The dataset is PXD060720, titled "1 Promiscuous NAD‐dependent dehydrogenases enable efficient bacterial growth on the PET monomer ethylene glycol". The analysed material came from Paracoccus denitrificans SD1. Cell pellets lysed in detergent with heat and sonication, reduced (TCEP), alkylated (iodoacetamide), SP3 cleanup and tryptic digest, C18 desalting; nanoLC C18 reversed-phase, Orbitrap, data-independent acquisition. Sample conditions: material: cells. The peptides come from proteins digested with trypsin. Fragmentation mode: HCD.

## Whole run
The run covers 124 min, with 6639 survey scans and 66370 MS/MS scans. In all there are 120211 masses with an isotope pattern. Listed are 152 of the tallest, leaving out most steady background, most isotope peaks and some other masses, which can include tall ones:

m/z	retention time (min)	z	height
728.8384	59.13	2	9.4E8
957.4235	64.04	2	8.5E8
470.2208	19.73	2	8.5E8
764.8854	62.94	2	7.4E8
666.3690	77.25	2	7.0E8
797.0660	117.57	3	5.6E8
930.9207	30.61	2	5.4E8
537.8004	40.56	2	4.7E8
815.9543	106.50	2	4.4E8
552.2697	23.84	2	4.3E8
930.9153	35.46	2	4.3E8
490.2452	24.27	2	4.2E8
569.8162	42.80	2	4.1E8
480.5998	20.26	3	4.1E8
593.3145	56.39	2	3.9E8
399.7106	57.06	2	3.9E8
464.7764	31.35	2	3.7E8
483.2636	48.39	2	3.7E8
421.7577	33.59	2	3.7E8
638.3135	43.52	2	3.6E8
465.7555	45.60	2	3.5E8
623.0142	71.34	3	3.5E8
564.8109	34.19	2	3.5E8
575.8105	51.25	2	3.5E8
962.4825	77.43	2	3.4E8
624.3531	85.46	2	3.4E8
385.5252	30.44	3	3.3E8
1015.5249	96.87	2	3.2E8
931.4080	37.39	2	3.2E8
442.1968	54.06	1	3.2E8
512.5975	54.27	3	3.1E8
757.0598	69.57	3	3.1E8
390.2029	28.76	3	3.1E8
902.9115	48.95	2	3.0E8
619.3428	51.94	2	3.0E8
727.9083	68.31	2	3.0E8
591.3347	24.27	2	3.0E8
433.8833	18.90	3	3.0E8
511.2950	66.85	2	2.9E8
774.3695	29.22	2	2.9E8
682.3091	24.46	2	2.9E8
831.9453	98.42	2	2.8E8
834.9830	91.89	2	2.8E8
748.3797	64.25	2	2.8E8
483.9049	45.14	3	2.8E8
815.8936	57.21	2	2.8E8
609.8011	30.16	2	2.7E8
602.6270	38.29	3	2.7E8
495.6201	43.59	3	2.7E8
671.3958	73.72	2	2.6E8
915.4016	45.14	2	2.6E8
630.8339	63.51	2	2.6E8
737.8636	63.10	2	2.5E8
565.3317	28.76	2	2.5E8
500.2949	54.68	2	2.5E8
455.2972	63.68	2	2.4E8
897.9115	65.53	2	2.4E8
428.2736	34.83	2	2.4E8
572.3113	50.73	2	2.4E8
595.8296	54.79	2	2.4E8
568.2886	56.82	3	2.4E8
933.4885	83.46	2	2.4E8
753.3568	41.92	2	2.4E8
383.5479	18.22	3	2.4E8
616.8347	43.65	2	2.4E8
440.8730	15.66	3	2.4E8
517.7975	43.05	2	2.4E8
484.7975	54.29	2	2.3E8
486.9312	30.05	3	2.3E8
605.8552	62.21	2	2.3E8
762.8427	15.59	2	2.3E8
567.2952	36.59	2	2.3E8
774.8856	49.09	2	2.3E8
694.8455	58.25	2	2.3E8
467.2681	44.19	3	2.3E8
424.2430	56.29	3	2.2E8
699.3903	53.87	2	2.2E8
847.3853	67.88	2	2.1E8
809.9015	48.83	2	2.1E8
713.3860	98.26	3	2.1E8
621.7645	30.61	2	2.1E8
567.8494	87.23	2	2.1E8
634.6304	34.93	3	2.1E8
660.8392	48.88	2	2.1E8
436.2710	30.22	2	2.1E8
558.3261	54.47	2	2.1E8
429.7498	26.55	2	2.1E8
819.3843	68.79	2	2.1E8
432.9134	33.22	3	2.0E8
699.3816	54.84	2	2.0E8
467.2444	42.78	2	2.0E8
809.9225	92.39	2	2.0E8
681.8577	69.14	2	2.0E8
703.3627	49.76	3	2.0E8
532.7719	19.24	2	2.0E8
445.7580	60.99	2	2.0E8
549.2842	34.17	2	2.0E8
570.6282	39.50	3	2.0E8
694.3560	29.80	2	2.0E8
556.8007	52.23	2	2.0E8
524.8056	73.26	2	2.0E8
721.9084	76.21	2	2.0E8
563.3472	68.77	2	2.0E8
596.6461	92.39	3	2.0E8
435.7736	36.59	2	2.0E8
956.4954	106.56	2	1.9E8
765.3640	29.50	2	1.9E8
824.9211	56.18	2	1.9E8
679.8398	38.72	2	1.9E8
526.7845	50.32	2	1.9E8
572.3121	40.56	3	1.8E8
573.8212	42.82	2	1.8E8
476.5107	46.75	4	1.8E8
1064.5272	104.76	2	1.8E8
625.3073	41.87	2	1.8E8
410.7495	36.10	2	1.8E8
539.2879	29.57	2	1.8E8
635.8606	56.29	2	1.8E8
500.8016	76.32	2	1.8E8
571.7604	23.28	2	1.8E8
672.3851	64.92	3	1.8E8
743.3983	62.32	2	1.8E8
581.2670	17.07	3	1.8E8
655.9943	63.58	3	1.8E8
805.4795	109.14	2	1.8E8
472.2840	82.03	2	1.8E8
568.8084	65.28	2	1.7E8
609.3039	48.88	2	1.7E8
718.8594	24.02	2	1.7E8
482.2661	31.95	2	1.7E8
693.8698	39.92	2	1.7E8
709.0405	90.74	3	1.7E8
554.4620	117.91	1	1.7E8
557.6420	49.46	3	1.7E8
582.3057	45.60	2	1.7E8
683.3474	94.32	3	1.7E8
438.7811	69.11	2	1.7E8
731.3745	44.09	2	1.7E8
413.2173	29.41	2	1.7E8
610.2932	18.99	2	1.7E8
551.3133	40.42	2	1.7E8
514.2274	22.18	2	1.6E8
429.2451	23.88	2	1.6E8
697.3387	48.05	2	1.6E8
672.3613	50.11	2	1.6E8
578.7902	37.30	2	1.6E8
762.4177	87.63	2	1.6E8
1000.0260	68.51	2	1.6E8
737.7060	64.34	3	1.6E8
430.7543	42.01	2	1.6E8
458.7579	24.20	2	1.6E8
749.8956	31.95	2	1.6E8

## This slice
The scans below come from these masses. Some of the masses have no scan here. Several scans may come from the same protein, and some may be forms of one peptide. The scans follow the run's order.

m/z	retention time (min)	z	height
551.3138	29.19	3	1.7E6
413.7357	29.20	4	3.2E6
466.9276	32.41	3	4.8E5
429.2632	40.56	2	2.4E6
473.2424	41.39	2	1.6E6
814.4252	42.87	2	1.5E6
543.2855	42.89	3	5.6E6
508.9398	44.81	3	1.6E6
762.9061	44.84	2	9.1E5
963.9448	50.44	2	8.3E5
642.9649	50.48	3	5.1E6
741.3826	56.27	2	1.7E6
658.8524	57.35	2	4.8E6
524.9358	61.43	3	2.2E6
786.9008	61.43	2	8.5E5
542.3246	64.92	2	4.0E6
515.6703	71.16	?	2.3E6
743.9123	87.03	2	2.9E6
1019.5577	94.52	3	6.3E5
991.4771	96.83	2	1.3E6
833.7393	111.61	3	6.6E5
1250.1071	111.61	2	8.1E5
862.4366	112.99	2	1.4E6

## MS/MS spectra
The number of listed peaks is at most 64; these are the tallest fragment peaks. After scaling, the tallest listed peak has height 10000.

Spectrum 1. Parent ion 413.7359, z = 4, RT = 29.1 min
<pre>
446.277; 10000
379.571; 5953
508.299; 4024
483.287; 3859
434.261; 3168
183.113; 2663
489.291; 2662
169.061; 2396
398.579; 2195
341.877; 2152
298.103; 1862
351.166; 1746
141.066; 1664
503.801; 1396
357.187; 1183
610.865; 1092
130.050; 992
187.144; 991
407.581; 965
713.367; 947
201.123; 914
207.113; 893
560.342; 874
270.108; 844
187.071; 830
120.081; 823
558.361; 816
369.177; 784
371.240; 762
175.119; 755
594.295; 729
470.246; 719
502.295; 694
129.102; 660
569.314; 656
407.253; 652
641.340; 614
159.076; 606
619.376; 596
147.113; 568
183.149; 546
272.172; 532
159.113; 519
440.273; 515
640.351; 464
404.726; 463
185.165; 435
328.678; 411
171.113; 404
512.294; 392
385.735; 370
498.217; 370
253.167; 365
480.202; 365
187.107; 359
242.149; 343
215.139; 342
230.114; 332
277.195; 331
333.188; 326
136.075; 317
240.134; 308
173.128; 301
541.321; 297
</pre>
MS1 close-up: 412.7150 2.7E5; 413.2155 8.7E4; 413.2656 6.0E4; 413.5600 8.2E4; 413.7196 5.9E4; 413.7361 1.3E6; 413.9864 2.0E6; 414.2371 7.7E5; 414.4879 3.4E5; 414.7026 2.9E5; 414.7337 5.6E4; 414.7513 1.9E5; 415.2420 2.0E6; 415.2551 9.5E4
Proposed sequence: EGEVTIRPIAGTRPR, probability 0.99
Labelled peaks:
y12^3+	446.277
y10^3+	379.571
y14^3+	508.299
y8^2+	434.261
VT-H2O internal	183.113
y13^3+	489.291
b2-H2O	169.061
y9^3+	341.877
b3-H2O	298.103
y9-NH3^2+	503.801
y11-NH3^2+	610.865
TI-CO internal	187.144
VT internal	201.123
y10-NH3^2+	560.342
b2	187.071
TIR internal	371.240
y1	175.119
y5-NH3	569.314
a2	159.076
y11^2+	619.376
y2	272.172
y6-NH3	640.351
y4-NH3	512.294
y7^2+	385.735
b5-H2O	498.217
IAG internal	242.149
TI internal	215.139
AGT internal	230.114
VT-CO internal	173.128

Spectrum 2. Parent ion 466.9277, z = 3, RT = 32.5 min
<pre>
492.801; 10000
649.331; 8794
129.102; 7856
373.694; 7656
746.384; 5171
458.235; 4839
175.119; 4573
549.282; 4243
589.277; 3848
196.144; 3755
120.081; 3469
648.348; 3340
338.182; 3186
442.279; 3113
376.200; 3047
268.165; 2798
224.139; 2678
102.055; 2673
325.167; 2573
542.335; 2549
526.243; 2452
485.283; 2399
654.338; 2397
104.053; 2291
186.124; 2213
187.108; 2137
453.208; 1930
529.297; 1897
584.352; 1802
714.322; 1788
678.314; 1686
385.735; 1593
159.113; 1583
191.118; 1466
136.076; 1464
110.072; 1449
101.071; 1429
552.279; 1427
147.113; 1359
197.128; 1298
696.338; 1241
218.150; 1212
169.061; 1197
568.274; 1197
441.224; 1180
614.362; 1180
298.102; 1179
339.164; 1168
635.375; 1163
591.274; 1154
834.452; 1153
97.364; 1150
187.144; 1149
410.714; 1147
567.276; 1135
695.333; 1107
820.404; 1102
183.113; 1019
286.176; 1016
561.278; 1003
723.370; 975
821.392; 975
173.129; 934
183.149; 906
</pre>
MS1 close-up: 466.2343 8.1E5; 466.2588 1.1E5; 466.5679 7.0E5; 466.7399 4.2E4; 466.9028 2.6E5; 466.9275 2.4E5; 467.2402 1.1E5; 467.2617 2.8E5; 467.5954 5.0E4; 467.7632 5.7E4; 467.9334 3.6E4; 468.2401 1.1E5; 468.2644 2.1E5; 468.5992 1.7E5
Proposed sequence: EGEVTIRPIAGTR, probability 0.99
Labelled peaks:
y9^2+	492.801
y1	175.119
y8^2+	442.279
a1	102.055
y10^2+	542.335
y7^2+	385.735
b2-H2O	169.061
y6	614.362
b3-H2O	298.102

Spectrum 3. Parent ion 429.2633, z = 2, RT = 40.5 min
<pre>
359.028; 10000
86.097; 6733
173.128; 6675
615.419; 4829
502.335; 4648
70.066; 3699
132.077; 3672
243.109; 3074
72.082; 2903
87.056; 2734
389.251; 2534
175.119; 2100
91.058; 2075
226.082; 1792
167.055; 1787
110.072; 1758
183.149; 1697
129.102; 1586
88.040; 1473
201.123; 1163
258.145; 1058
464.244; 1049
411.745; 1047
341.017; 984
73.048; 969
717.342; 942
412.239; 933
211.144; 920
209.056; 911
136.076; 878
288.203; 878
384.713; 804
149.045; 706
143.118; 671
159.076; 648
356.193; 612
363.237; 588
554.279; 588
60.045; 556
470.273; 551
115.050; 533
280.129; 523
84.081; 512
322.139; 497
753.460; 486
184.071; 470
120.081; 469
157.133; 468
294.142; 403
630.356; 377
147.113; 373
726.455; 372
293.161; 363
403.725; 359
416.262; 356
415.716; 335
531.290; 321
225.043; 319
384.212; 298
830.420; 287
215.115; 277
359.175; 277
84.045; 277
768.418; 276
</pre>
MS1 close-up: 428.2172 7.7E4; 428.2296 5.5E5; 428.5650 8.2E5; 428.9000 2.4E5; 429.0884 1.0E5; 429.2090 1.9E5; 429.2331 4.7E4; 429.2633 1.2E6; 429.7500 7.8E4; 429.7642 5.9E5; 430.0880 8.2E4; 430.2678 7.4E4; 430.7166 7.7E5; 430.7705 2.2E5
Proposed sequence: NQLLTIR, probability 0.99
Labelled peaks:
L/I immonium	86.097
y5	615.419
y4	502.335
b2	243.109
a1	87.056
y3	389.251
y1	175.119
b2-NH3	226.082
y2	288.203
b3	356.193
y6-H2O^2+	363.237
y6-NH3	726.455
a2	215.115
Q-NH3 immonium	84.045

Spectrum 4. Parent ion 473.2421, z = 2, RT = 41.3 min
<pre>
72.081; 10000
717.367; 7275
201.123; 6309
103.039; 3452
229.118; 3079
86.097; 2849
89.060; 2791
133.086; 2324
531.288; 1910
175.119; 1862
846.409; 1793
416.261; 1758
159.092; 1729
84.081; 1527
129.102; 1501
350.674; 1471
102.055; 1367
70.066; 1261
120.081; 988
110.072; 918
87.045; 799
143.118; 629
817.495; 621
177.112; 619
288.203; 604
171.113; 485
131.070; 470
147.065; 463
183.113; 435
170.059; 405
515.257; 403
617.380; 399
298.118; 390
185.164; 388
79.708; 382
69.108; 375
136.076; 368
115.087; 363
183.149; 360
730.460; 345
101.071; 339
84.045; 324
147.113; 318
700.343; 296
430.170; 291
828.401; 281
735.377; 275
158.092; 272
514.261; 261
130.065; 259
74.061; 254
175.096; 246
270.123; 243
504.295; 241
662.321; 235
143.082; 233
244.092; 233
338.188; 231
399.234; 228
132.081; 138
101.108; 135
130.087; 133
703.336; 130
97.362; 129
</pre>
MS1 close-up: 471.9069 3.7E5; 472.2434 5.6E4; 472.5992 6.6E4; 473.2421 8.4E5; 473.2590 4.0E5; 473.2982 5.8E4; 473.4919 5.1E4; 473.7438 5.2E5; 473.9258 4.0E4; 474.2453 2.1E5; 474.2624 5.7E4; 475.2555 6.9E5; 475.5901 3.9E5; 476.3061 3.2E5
Proposed sequence: VEWDQIR, probability 0.99
Labelled peaks:
V immonium	72.081
y5	717.367
a2	201.123
b2	229.118
L/I immonium	86.097
y4	531.288
y1	175.119
y6	846.409
y3	416.261
W immonium	159.092
y5-NH3^2+	350.674
E immonium	102.055
y2	288.203
Q immonium	101.071
E-H2O immonium	84.045
y5-NH3	700.343
WDQ internal	430.170
y6-H2O	828.401
y1-NH3	158.092
y4-NH3	514.261
DQ internal	244.092
y3-NH3	399.234

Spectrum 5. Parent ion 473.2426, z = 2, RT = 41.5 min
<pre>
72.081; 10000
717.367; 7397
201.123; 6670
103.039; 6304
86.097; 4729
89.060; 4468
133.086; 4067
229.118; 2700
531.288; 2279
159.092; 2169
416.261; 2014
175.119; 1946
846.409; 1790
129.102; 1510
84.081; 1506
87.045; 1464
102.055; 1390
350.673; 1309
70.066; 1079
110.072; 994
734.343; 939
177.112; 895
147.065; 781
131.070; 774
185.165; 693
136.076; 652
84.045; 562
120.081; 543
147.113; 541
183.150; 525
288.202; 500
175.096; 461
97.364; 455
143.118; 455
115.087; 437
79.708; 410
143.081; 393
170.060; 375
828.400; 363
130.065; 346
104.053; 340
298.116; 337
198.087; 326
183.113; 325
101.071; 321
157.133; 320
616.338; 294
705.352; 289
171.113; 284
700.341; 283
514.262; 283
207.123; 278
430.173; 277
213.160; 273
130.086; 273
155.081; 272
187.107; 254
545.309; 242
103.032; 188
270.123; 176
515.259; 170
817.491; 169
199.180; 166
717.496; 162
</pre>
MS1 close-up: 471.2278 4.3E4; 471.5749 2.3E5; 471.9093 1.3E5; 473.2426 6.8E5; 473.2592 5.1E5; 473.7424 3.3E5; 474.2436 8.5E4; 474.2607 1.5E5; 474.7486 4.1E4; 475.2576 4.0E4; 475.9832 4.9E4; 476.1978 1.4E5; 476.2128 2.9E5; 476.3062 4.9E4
The same precursor as scan 4 and at about the same time. Shared peaks include that scan's b2, y1, y2, y3, y4, y5 and y6.
Proposed sequence: VEWDQIR, probability 0.99
Labelled peaks:
V immonium	72.081
y5	717.367
a2	201.123
L/I immonium	86.097
b2	229.118
y4	531.288
W immonium	159.092
y3	416.261
y1	175.119
y6	846.409
E immonium	102.055
y5-NH3^2+	350.673
E-H2O immonium	84.045
y2	288.202
y6-H2O	828.400
Q immonium	101.071
y5-NH3	700.341
y4-NH3	514.262
WDQ internal	430.173

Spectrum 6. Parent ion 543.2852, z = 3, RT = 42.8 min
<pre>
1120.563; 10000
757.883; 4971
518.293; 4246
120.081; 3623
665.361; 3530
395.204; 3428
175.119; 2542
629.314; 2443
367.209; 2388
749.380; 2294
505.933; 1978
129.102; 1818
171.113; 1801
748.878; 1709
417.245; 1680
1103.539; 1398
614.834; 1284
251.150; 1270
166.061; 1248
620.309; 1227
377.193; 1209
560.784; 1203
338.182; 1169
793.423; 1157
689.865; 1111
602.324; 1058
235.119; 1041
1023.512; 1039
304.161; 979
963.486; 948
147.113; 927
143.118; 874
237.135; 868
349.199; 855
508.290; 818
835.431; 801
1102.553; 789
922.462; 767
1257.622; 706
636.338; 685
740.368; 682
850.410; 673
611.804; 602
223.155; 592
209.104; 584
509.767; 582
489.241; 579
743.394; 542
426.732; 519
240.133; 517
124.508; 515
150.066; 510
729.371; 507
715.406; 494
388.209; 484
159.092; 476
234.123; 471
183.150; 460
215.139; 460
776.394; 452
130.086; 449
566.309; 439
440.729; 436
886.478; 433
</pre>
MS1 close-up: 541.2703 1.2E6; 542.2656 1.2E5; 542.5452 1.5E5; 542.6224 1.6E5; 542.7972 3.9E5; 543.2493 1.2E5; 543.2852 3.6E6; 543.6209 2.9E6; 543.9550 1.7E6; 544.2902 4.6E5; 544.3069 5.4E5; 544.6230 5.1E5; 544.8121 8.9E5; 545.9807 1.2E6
Proposed sequence: IGTVHPTEQFTIER, probability 0.99
Labelled peaks:
y9	1120.563
y13^2+	757.883
y4	518.293
F immonium	120.081
y5	665.361
GTVH internal	395.204
y1	175.119
y10^2+	629.314
y13-H2O^2+ M+1	749.380
b2	171.113
y13-H2O^2+	748.878
y3	417.245
y9-NH3	1103.539
y10-H2O^2+	620.309
y9^2+	560.784
TVH internal	338.182
y6	793.423
HP internal	235.119
y8	1023.512
y2	304.161
b9	963.486
a2	143.118
VH internal	237.135
b5	508.290
b8	835.431
y9-H2O	1102.553
y7	922.462
y10	1257.622
y12^2+	729.371
y6-H2O^2+	388.209
TI internal	215.139
y6-NH3	776.394

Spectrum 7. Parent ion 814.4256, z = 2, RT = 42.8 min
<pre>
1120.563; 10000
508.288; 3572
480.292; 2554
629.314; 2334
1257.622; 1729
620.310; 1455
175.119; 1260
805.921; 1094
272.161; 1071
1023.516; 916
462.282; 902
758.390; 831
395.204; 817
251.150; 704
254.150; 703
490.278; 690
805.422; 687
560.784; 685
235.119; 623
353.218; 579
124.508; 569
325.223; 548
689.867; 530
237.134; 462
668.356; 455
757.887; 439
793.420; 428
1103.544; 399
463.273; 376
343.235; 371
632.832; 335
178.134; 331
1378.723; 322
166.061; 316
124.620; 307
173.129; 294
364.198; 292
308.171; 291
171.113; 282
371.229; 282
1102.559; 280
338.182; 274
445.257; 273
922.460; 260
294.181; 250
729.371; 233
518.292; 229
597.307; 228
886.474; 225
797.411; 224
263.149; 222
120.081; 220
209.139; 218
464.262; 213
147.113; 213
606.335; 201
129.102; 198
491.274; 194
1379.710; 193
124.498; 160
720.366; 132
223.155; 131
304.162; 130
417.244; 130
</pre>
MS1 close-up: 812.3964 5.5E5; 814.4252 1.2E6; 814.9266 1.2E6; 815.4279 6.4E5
The same neutral mass as scan 6, in a different charge state and at about the same time. Shared peaks include that scan's y7, y8, y9, y9^2+, y10, y10^2+, y12^2+ and y13^2+.
Proposed sequence: IGTVHPTEQFTIER, probability 0.99
Labelled peaks:
y9	1120.563
b5	508.288
a5	480.292
y10^2+	629.314
y10	1257.622
y10-H2O^2+	620.310
y1	175.119
prec-H2O^2+ M+1	805.921
b3	272.161
y8	1023.516
GTVH internal	395.204
b3-H2O	254.150
b5-H2O	490.278
prec-H2O^2+	805.422
y9^2+	560.784
HP internal	235.119
b4-H2O	353.218
VH internal	237.134
y13^2+	757.887
y6	793.420
y9-NH3	1103.544
a4	343.235
b2	171.113
b4	371.229
y9-H2O	1102.559
TVH internal	338.182
y7	922.460
y12^2+	729.371
y4	518.292
F immonium	120.081
VH-CO internal	209.139
y12-H2O^2+	720.366
y2	304.162
y3	417.244

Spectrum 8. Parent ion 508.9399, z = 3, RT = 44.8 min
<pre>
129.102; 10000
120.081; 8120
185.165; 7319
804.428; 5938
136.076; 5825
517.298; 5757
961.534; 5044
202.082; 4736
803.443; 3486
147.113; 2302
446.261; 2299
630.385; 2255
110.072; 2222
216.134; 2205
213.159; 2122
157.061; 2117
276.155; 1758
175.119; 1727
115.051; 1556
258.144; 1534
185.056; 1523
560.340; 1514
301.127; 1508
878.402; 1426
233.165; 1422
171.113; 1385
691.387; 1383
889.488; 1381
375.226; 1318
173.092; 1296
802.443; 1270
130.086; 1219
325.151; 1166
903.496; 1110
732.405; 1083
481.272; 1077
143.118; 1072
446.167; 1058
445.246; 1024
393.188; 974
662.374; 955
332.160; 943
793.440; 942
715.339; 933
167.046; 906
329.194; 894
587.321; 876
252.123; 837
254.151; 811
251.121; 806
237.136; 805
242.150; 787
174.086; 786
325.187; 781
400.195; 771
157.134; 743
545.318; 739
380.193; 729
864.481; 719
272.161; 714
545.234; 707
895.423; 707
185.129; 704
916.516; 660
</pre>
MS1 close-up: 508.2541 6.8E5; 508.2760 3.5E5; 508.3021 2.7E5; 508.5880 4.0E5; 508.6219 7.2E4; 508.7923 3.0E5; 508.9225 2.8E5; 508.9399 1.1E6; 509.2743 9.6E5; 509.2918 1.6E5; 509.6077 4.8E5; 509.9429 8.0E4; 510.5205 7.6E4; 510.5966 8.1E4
Proposed sequence: SNFSKPAYLAAVEK, probability 0.99
Labelled peaks:
y1-H2O	129.102
F immonium	120.081
Y immonium	136.076
y5	517.298
y9	961.534
b2	202.082
y1	147.113
y4	446.261
y6	630.385
SK internal	216.134
y2	276.155
y2-H2O	258.144
b2-NH3	185.056
b8-NH3	878.402
AV internal	171.113
y3	375.226
y1-NH3	130.086
y9^2+	481.272
AV-CO internal	143.118
PAYL internal	445.246
y12^2+	662.374
PAY internal	332.160
y7	793.440
b7-NH3	715.339
PAYLAA internal	587.321
AAV internal	242.150
a2	174.086
LA-CO internal	157.134
y10^2+	545.318
y8	864.481
b8	895.423
LA internal	185.129

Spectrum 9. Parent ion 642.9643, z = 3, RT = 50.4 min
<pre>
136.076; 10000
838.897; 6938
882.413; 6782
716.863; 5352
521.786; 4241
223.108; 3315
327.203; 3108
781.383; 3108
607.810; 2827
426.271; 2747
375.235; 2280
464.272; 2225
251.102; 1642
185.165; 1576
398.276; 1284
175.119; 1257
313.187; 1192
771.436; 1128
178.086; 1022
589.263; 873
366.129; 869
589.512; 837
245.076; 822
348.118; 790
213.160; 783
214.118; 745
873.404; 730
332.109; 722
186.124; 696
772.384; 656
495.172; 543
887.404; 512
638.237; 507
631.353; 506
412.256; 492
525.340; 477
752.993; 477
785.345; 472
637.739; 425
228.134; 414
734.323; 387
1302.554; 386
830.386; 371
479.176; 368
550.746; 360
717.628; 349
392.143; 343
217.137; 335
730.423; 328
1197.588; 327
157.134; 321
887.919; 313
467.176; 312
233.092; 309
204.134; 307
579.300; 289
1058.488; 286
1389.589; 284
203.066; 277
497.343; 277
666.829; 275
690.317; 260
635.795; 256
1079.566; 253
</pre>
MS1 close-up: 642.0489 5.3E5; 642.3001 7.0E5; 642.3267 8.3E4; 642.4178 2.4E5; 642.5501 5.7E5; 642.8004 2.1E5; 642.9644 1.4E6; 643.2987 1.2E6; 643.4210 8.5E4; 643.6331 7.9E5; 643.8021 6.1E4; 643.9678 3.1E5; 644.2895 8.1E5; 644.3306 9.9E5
Proposed sequence: YSDEFAGDDRPALDSLR, probability 0.99
Labelled peaks:
Y immonium	136.076
y15^2+	838.897
y16^2+	882.413
y13^2+	716.863
y9^2+	521.786
a2	223.108
y14^2+	781.383
y11^2+	607.810
y3	375.235
y8^2+	464.272
b2	251.102
y1	175.119
y7	771.436
b3	366.129
DE internal	245.076
b3-H2O	348.118
y16-H2O^2+	873.404
SDE internal	332.109
y14-H2O^2+	772.384
b4	495.172
y15-NH3^2+	830.386
SDEF internal	479.176
DEF internal	392.143
y11-NH3	1197.588
a4	467.176
b2-H2O	233.092
y10^2+	579.300
SD internal	203.066

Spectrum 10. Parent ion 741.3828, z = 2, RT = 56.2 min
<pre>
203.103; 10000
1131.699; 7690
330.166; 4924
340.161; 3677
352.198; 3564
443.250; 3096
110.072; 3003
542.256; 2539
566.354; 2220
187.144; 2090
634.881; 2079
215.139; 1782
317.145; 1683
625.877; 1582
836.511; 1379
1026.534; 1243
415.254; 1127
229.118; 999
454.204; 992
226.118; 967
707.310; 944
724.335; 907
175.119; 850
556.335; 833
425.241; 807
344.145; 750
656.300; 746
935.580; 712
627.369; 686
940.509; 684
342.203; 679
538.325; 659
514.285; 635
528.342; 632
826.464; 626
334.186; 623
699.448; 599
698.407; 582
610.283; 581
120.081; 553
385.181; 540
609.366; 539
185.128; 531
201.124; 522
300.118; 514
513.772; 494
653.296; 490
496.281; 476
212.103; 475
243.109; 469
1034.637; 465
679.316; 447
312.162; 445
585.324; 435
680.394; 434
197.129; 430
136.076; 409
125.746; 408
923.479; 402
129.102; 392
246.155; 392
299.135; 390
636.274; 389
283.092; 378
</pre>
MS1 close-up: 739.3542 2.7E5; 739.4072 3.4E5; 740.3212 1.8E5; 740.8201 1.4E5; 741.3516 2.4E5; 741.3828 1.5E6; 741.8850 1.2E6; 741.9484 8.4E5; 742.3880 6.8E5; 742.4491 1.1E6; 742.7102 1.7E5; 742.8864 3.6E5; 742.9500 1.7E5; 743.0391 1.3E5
Proposed sequence: TLDLIAAQNPQNPS, probability 0.99
Labelled peaks:
y2	203.103
b3	330.166
QNP internal	340.161
b4	443.250
y5	542.256
a2	187.144
b2	215.139
y3	317.145
a4	415.254
LD internal	229.118
NPQN internal	454.204
PQ internal	226.118
b5	556.335
b4-H2O	425.241
y6	656.300
b6	627.369
b9	940.509
LDL internal	342.203
b5-H2O	538.325
a5	528.342
b8	826.464
b7	698.407
AAQN internal	385.181
b6-H2O	609.366
IA internal	185.128
LD-CO internal	201.124
y3-NH3	300.118
NP internal	212.103
QN internal	243.109
b7-H2O	680.394
b2-H2O	197.129
b9-NH3	923.479
y3-H2O	299.135
Probably mixed in: TLHPVVHGGLLALR [z=2] - y1 175.119, b3 352.198, y7 699.448, y8 836.511, y9 935.580, y11 1131.699

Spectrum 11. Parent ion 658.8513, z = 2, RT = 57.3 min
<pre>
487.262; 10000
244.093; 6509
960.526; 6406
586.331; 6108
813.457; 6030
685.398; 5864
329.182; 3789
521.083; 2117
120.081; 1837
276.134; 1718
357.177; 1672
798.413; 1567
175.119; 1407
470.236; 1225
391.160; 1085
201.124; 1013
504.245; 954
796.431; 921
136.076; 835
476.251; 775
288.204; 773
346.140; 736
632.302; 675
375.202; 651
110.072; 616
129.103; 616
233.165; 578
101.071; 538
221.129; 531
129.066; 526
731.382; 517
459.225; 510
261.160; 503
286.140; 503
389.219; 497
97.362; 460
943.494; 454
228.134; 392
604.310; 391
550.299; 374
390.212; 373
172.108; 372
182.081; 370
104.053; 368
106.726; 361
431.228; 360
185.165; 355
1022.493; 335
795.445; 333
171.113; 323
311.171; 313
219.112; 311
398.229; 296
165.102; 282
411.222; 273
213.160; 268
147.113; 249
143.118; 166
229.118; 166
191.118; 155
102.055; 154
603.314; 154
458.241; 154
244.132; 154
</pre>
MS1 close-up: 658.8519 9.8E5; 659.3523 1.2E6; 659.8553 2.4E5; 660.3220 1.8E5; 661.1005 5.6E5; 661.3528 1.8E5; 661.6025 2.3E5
Proposed sequence: AGDIFQVVPSQR, probability 0.99
Labelled peaks:
y4	487.262
b3	244.093
y8	960.526
y5	586.331
y7	813.457
y6	685.398
a4	329.182
F immonium	120.081
FQ internal	276.134
b4	357.177
y1	175.119
y4-NH3	470.236
DI-CO internal	201.124
b5	504.245
y7-NH3	796.431
a5	476.251
b6	632.302
FQV internal	375.202
IF-CO internal	233.165
a2	101.071
b2	129.066
IF internal	261.160
GDI internal	286.140
IFQ internal	389.219
y8-NH3	943.494
QV internal	228.134
a6	604.310
y3	390.212
y7-H2O	795.445
y7-H2O^2+	398.229
DI internal	229.118

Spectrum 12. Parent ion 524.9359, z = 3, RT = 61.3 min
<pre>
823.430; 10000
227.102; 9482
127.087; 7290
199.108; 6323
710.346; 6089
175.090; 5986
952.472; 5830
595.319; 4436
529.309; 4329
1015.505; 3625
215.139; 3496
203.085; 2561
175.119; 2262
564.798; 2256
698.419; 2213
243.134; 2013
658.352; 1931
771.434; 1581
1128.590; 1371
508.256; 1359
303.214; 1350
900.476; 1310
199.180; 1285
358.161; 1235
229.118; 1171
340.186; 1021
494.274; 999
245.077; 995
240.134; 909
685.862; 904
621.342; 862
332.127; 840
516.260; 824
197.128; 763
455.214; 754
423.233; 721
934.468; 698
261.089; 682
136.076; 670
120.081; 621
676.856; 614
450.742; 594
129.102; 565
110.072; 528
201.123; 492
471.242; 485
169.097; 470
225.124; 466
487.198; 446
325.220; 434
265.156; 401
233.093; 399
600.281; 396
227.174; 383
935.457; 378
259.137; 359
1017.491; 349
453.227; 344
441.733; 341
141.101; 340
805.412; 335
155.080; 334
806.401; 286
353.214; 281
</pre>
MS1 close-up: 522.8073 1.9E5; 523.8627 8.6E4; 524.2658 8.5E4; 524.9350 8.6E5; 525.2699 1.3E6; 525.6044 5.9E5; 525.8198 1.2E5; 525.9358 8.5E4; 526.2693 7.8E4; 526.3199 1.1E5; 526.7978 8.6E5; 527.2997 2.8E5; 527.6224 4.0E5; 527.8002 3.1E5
Proposed sequence: AMEIIDELEPEKR, probability 0.99
Labelled peaks:
a2	175.090
y4	529.309
y8	1015.505
b2	203.085
y1	175.119
y9^2+	564.798
y5	658.352
y6	771.434
y9	1128.590
y8^2+	508.256
y2	303.214
y7	900.476
IDE internal	358.161
LEP internal	340.186
y11^2+	685.862
y10^2+	621.342
b3	332.127
y11-H2O^2+	676.856
y7^2+	450.742
EIID internal	471.242
y4^2+	265.156
y7-H2O^2+	441.733

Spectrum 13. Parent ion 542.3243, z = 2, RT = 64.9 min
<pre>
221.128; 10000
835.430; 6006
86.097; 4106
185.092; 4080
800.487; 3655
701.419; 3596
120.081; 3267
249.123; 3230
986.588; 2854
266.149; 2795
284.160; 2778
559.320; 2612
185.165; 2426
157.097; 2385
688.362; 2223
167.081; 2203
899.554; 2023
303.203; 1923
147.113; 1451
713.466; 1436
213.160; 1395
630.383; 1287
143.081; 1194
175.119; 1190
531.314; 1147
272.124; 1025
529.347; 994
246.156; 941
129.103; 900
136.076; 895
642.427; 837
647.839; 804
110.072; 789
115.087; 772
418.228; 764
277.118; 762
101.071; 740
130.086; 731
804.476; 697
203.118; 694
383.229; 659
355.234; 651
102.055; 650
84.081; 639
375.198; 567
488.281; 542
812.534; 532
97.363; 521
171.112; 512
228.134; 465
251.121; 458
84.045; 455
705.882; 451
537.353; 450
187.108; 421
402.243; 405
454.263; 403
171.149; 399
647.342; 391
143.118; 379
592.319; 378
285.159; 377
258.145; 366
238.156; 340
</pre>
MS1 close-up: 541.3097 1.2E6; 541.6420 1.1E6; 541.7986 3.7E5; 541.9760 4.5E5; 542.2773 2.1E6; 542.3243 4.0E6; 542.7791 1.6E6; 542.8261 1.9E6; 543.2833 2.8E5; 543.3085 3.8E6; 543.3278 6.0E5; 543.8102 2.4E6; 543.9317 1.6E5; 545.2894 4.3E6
Proposed sequence: PSVVAVLDGVK, probability 0.99
Labelled peaks:
L/I immonium	86.097
b2	185.092
y8	800.487
y7	701.419
y10	986.588
b3-H2O	266.149
b3	284.160
VL-CO internal	185.165
a2	157.097
b2-H2O	167.081
y9	899.554
y3	303.203
y1	147.113
VL internal	213.160
y6	630.383
y5	531.314
DGV internal	272.124
y1-H2O	129.103
y4	418.228
y1-NH3	130.086
b4	383.229
a4	355.234
K-NH3 immonium	84.081
VA internal	171.112
SV internal	187.108
b5	454.263
VA-CO internal	143.118

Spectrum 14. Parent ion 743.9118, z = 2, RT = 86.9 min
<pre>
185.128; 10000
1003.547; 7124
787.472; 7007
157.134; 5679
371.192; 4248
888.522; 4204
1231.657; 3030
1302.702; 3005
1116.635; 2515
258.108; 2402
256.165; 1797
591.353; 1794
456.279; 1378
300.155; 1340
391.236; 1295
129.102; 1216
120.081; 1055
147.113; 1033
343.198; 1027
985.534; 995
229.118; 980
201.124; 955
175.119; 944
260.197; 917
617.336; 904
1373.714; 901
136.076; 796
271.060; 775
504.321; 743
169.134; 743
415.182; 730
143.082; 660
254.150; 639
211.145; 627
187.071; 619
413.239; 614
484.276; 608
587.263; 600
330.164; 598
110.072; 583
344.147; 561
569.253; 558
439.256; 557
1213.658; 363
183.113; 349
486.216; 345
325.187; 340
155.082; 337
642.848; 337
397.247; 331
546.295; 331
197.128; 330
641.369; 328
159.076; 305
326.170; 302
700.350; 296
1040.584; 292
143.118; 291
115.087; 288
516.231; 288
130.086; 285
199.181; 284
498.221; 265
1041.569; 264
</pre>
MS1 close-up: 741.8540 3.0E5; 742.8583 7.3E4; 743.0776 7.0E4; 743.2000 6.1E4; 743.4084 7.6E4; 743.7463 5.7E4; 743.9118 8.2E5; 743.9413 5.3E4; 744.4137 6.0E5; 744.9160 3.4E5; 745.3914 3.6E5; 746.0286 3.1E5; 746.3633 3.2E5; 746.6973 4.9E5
Proposed sequence: LAADLDTPVSLMLK, probability 0.99
Labelled peaks:
b2	185.128
y9	1003.547
y7	787.472
a2	157.134
b4	371.192
y8	888.522
y11	1231.657
y12	1302.702
y10	1116.635
AAD internal	258.108
b3	256.165
y5	591.353
a5	456.279
ADL internal	300.155
y3	391.236
y1-H2O	129.102
y1	147.113
a4	343.198
y9-H2O	985.534
DL internal	229.118
SL internal	201.124
y2	260.197
y4	504.321
PV-CO internal	169.134
ADLD internal	415.182
AA internal	143.082
AD internal	187.071
b5	484.276
LDT internal	330.164
DLD internal	344.147
y11-H2O	1213.658
SL-H2O internal	183.113
y12-H2O^2+	642.848
PVSL internal	397.247
PV internal	197.128
PVSLML internal	641.369
AD-CO internal	159.076
b7	700.350
AA-CO internal	115.087
y1-NH3	130.086

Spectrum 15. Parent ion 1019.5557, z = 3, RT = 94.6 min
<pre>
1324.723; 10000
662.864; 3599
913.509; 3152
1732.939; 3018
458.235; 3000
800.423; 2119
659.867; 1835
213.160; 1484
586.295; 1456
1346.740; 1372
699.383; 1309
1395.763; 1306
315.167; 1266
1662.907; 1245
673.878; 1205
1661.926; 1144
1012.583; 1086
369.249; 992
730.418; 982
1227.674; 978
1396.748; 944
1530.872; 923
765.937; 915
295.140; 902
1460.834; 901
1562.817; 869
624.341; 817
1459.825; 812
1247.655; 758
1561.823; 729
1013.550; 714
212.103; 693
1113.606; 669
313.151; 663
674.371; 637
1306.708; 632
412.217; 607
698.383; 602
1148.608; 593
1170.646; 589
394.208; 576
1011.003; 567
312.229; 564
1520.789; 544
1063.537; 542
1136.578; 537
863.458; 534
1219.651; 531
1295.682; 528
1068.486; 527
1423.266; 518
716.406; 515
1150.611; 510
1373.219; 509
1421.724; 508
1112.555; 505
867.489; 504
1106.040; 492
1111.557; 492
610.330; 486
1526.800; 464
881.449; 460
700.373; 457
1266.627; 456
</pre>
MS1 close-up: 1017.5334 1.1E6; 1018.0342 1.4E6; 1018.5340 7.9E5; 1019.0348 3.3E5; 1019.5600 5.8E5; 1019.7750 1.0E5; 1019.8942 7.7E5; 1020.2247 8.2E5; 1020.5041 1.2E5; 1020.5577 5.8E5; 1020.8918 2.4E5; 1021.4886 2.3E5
Proposed sequence: LVVGVEGSQLAHGVIAMAPGGTVLTLQPADR, probability 0.99
Labelled peaks:
y13	1324.723
y13^2+	662.864
y8	913.509
b18	1732.939
y4	458.235
y7	800.423
b2	213.160
y5	586.295
b14	1346.740
y6	699.383
y14	1395.763
GGTV internal	315.167
b14^2+	673.878
y9	1012.583
b4	369.249
b15^2+	730.418
y12	1227.674
b16	1530.872
b16^2+	765.937
b15 M+1	1460.834
b13^2+	624.341
b15	1459.825
prec-H2O^3+	1013.550
PGG internal	212.103
PGGT internal	313.151
y13-H2O	1306.708
PGGTV internal	412.217
y14^2+	698.383
y11	1170.646
b3	312.229
y28^2+	1373.219
y15	1526.800

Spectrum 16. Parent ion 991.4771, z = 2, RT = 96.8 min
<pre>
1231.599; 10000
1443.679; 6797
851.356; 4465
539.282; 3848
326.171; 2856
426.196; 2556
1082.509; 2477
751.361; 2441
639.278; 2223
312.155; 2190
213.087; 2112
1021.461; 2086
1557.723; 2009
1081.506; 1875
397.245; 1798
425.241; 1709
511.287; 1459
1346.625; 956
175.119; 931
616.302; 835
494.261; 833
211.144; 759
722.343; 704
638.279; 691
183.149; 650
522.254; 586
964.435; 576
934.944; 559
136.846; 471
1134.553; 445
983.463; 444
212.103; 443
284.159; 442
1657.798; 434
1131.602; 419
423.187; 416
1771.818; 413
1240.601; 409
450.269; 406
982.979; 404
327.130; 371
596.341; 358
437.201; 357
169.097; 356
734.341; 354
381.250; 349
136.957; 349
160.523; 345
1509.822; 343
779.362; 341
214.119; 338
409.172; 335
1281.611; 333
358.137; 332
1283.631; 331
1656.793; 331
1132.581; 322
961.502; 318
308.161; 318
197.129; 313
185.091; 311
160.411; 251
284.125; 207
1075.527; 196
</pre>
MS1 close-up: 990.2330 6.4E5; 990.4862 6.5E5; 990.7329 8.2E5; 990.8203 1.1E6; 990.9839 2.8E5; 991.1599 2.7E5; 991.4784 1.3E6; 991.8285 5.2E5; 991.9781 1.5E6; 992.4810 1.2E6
Proposed sequence: LPDVNPDPLGLPDAMMMR, probability 0.99
Labelled peaks:
y11	1231.599
y13	1443.679
y7	851.356
b5	539.282
b3	326.171
PDVN internal	426.196
b7	751.361
y5	639.278
PDV internal	312.155
PD internal	213.087
y9	1021.461
y14	1557.723
a4	397.245
b4	425.241
a5	511.287
y12	1346.625
y1	175.119
y11^2+	616.302
b2	211.144
y13^2+	722.343
PDVNPD internal	638.279
a2	183.149
b5-NH3	522.254
y8	964.435
y17^2+	934.944
y10	1134.553
NP internal	212.103
y15 M+1	1657.798
b11	1131.602
y16	1771.818
NPD internal	327.130
y3	437.201
b7-NH3	734.341
PLGL internal	381.250
y14^2+	779.362
VN internal	214.119
y15	1656.793
b9	961.502
b3-H2O	308.161
PD-CO internal	185.091
PDA internal	284.125

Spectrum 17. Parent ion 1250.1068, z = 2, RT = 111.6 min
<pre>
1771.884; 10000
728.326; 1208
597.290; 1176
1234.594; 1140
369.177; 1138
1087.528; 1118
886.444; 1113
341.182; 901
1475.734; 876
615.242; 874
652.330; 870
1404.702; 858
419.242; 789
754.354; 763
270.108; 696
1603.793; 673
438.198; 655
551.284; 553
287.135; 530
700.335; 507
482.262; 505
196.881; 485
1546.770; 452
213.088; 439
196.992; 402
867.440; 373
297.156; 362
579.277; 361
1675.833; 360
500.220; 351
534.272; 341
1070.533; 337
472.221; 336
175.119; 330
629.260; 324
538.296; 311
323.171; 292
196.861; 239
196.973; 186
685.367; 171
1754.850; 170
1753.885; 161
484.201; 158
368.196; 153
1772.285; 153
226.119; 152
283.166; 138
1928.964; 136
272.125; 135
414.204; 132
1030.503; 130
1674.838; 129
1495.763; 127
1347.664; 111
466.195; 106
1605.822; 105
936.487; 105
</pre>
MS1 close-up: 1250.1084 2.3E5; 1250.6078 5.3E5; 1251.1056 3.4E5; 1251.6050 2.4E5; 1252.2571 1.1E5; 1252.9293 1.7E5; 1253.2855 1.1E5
Proposed sequence: IDMPDGVPAGAAGLFGYLGYDMIR, probability 0.99
Labelled peaks:
y17	1771.884
b7	728.326
y10	1234.594
PDGV internal	369.177
y9	1087.528
y17^2+	886.444
y13	1475.734
y12	1404.702
y3	419.242
y6	754.354
PDG internal	270.108
y15	1603.793
a7	700.335
y14	1546.770
PD internal	213.088
y7	867.440
PAGA internal	297.156
y4	534.272
y21^2+	1070.533
y1	175.119
b6	629.260
y17-NH3	1754.850
y17-H2O	1753.885
PAGAA internal	368.196
PAG internal	226.119
DGV internal	272.125
y8	1030.503
y16	1674.838
y11	1347.664

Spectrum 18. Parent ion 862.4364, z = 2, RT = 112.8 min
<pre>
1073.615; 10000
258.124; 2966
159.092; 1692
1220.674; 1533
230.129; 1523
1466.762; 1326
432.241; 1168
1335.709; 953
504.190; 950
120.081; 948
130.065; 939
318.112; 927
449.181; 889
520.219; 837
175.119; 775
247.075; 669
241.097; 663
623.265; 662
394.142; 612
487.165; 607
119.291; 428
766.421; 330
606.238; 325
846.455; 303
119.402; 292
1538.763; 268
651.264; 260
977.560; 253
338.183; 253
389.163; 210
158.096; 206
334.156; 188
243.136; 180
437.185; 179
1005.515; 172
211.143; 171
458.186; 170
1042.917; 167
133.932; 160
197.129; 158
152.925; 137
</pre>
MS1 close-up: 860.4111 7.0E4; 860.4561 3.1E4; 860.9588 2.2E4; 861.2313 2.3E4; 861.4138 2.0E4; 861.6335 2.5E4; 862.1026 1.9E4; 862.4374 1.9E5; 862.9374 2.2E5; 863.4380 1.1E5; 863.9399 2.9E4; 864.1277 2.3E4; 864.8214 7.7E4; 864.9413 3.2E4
Proposed sequence: WAMDFPLPPFALYR, probability 0.99
Labelled peaks:
y9	1073.615
b2	258.124
W immonium	159.092
y10	1220.674
a2	230.129
y12	1466.762
y7^2+	432.241
y11	1335.709
b4	504.190
F immonium	120.081
AMD internal	318.112
y1	175.119
MD internal	247.075
a5	623.265
MDF internal	394.142
y6	766.421
y7-NH3	846.455
b5	651.264
y2	338.183
b3	389.163
PL internal	211.143

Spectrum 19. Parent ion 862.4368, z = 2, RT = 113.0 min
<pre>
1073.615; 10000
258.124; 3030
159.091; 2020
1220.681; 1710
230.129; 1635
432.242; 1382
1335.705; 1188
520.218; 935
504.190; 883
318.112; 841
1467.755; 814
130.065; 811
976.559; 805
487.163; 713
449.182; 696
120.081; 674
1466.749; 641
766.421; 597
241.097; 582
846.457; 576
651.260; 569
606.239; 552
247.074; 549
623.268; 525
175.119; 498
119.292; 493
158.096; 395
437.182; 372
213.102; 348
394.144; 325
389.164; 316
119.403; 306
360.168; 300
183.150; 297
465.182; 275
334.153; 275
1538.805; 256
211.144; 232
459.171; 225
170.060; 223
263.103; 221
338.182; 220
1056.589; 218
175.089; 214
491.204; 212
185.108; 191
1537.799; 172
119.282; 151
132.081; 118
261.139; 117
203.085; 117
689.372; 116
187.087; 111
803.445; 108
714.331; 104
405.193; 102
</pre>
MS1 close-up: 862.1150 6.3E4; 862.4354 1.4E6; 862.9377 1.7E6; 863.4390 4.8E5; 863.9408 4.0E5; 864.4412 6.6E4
The same precursor as scan 18 and at about the same time. The peaks in common include that scan's y1, y2, y6, y7^2+, y9, y10, y11 and y12.
Proposed sequence: WAMDFPLPPFALYR, probability 0.99
Labelled peaks:
y9	1073.615
b2	258.124
W immonium	159.091
y10	1220.681
a2	230.129
y7^2+	432.242
y11	1335.705
b4	504.190
AMD internal	318.112
y12 M+1	1467.755
y8	976.559
F immonium	120.081
y12	1466.749
y6	766.421
y7-NH3	846.457
b5	651.260
MD internal	247.074
a5	623.268
y1	175.119
MDF internal	394.144
b3	389.164
PL-CO internal	183.150
AMDF internal	465.182
y13 M+1	1538.805
PL internal	211.144
DF internal	263.103
y2	338.182
y9-NH3	1056.589
AM-CO internal	175.089
y13	1537.799
AM internal	203.085

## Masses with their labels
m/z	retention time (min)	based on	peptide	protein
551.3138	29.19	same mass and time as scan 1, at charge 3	EGEVTIRPIAGTRPR	trpE
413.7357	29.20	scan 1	EGEVTIRPIAGTRPR	trpE
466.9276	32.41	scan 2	EGEVTIRPIAGTR	trpE
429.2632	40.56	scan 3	NQLLTIR	trpE
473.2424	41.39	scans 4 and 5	VEWDQIR	Glycosyltransferase 61 catalytic domain-containing protein (A1B1K5)
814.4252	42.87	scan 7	IGTVHPTEQFTIER	trpE
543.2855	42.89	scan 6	IGTVHPTEQFTIER	trpE
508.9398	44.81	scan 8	SNFSKPAYLAAVEK	trpE
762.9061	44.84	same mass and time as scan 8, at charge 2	SNFSKPAYLAAVEK	trpE
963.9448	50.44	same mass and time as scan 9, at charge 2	YSDEFAGDDRPALDSLR	trpE
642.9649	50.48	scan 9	YSDEFAGDDRPALDSLR	trpE
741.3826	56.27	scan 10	TLDLIAAQNPQNPS	Glycosyltransferase 61 catalytic domain-containing protein (A1B1K5)
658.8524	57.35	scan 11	AGDIFQVVPSQR	trpE
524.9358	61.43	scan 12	AMEIIDELEPEKR	trpE
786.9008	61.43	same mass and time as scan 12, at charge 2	AMEIIDELEPEKR	trpE
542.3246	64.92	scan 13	PSVVAVLDGVK	trpE
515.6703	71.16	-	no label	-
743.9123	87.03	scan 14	LAADLDTPVSLMLK	trpE
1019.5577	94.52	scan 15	LVVGVEGSQLAHGVIAMAPGGTVLTLQPADR	Glycosyltransferase 61 catalytic domain-containing protein (A1B1K5)
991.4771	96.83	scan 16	LPDVNPDPLGLPDAMMMR	trpE
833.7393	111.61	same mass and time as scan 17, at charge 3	IDMPDGVPAGAAGLFGYLGYDMIR	trpE
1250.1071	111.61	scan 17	IDMPDGVPAGAAGLFGYLGYDMIR	trpE
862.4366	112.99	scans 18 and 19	WAMDFPLPPFALYR	trpE

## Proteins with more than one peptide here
- Scans 1, 2, 3, 6, 7, 8, 9, 11, 12, 13, 14, 16, 17, 18 and 19: 13 peptides of Anthranilate synthase component 1 (trpE, A1B3Y0). These scans cover residues 19-39, 88-104, 112-135, 140-168, 224-237, 244-269, 303-317, 358-371 and 413-425 of its 500 residues.
- Scans 4, 5, 10 and 15: 3 peptides of Glycosyltransferase 61 catalytic domain-containing protein (Pden_1294, A1B1K5). These scans cover residues 273-303, 333-339 and 341-354 of its 354 residues.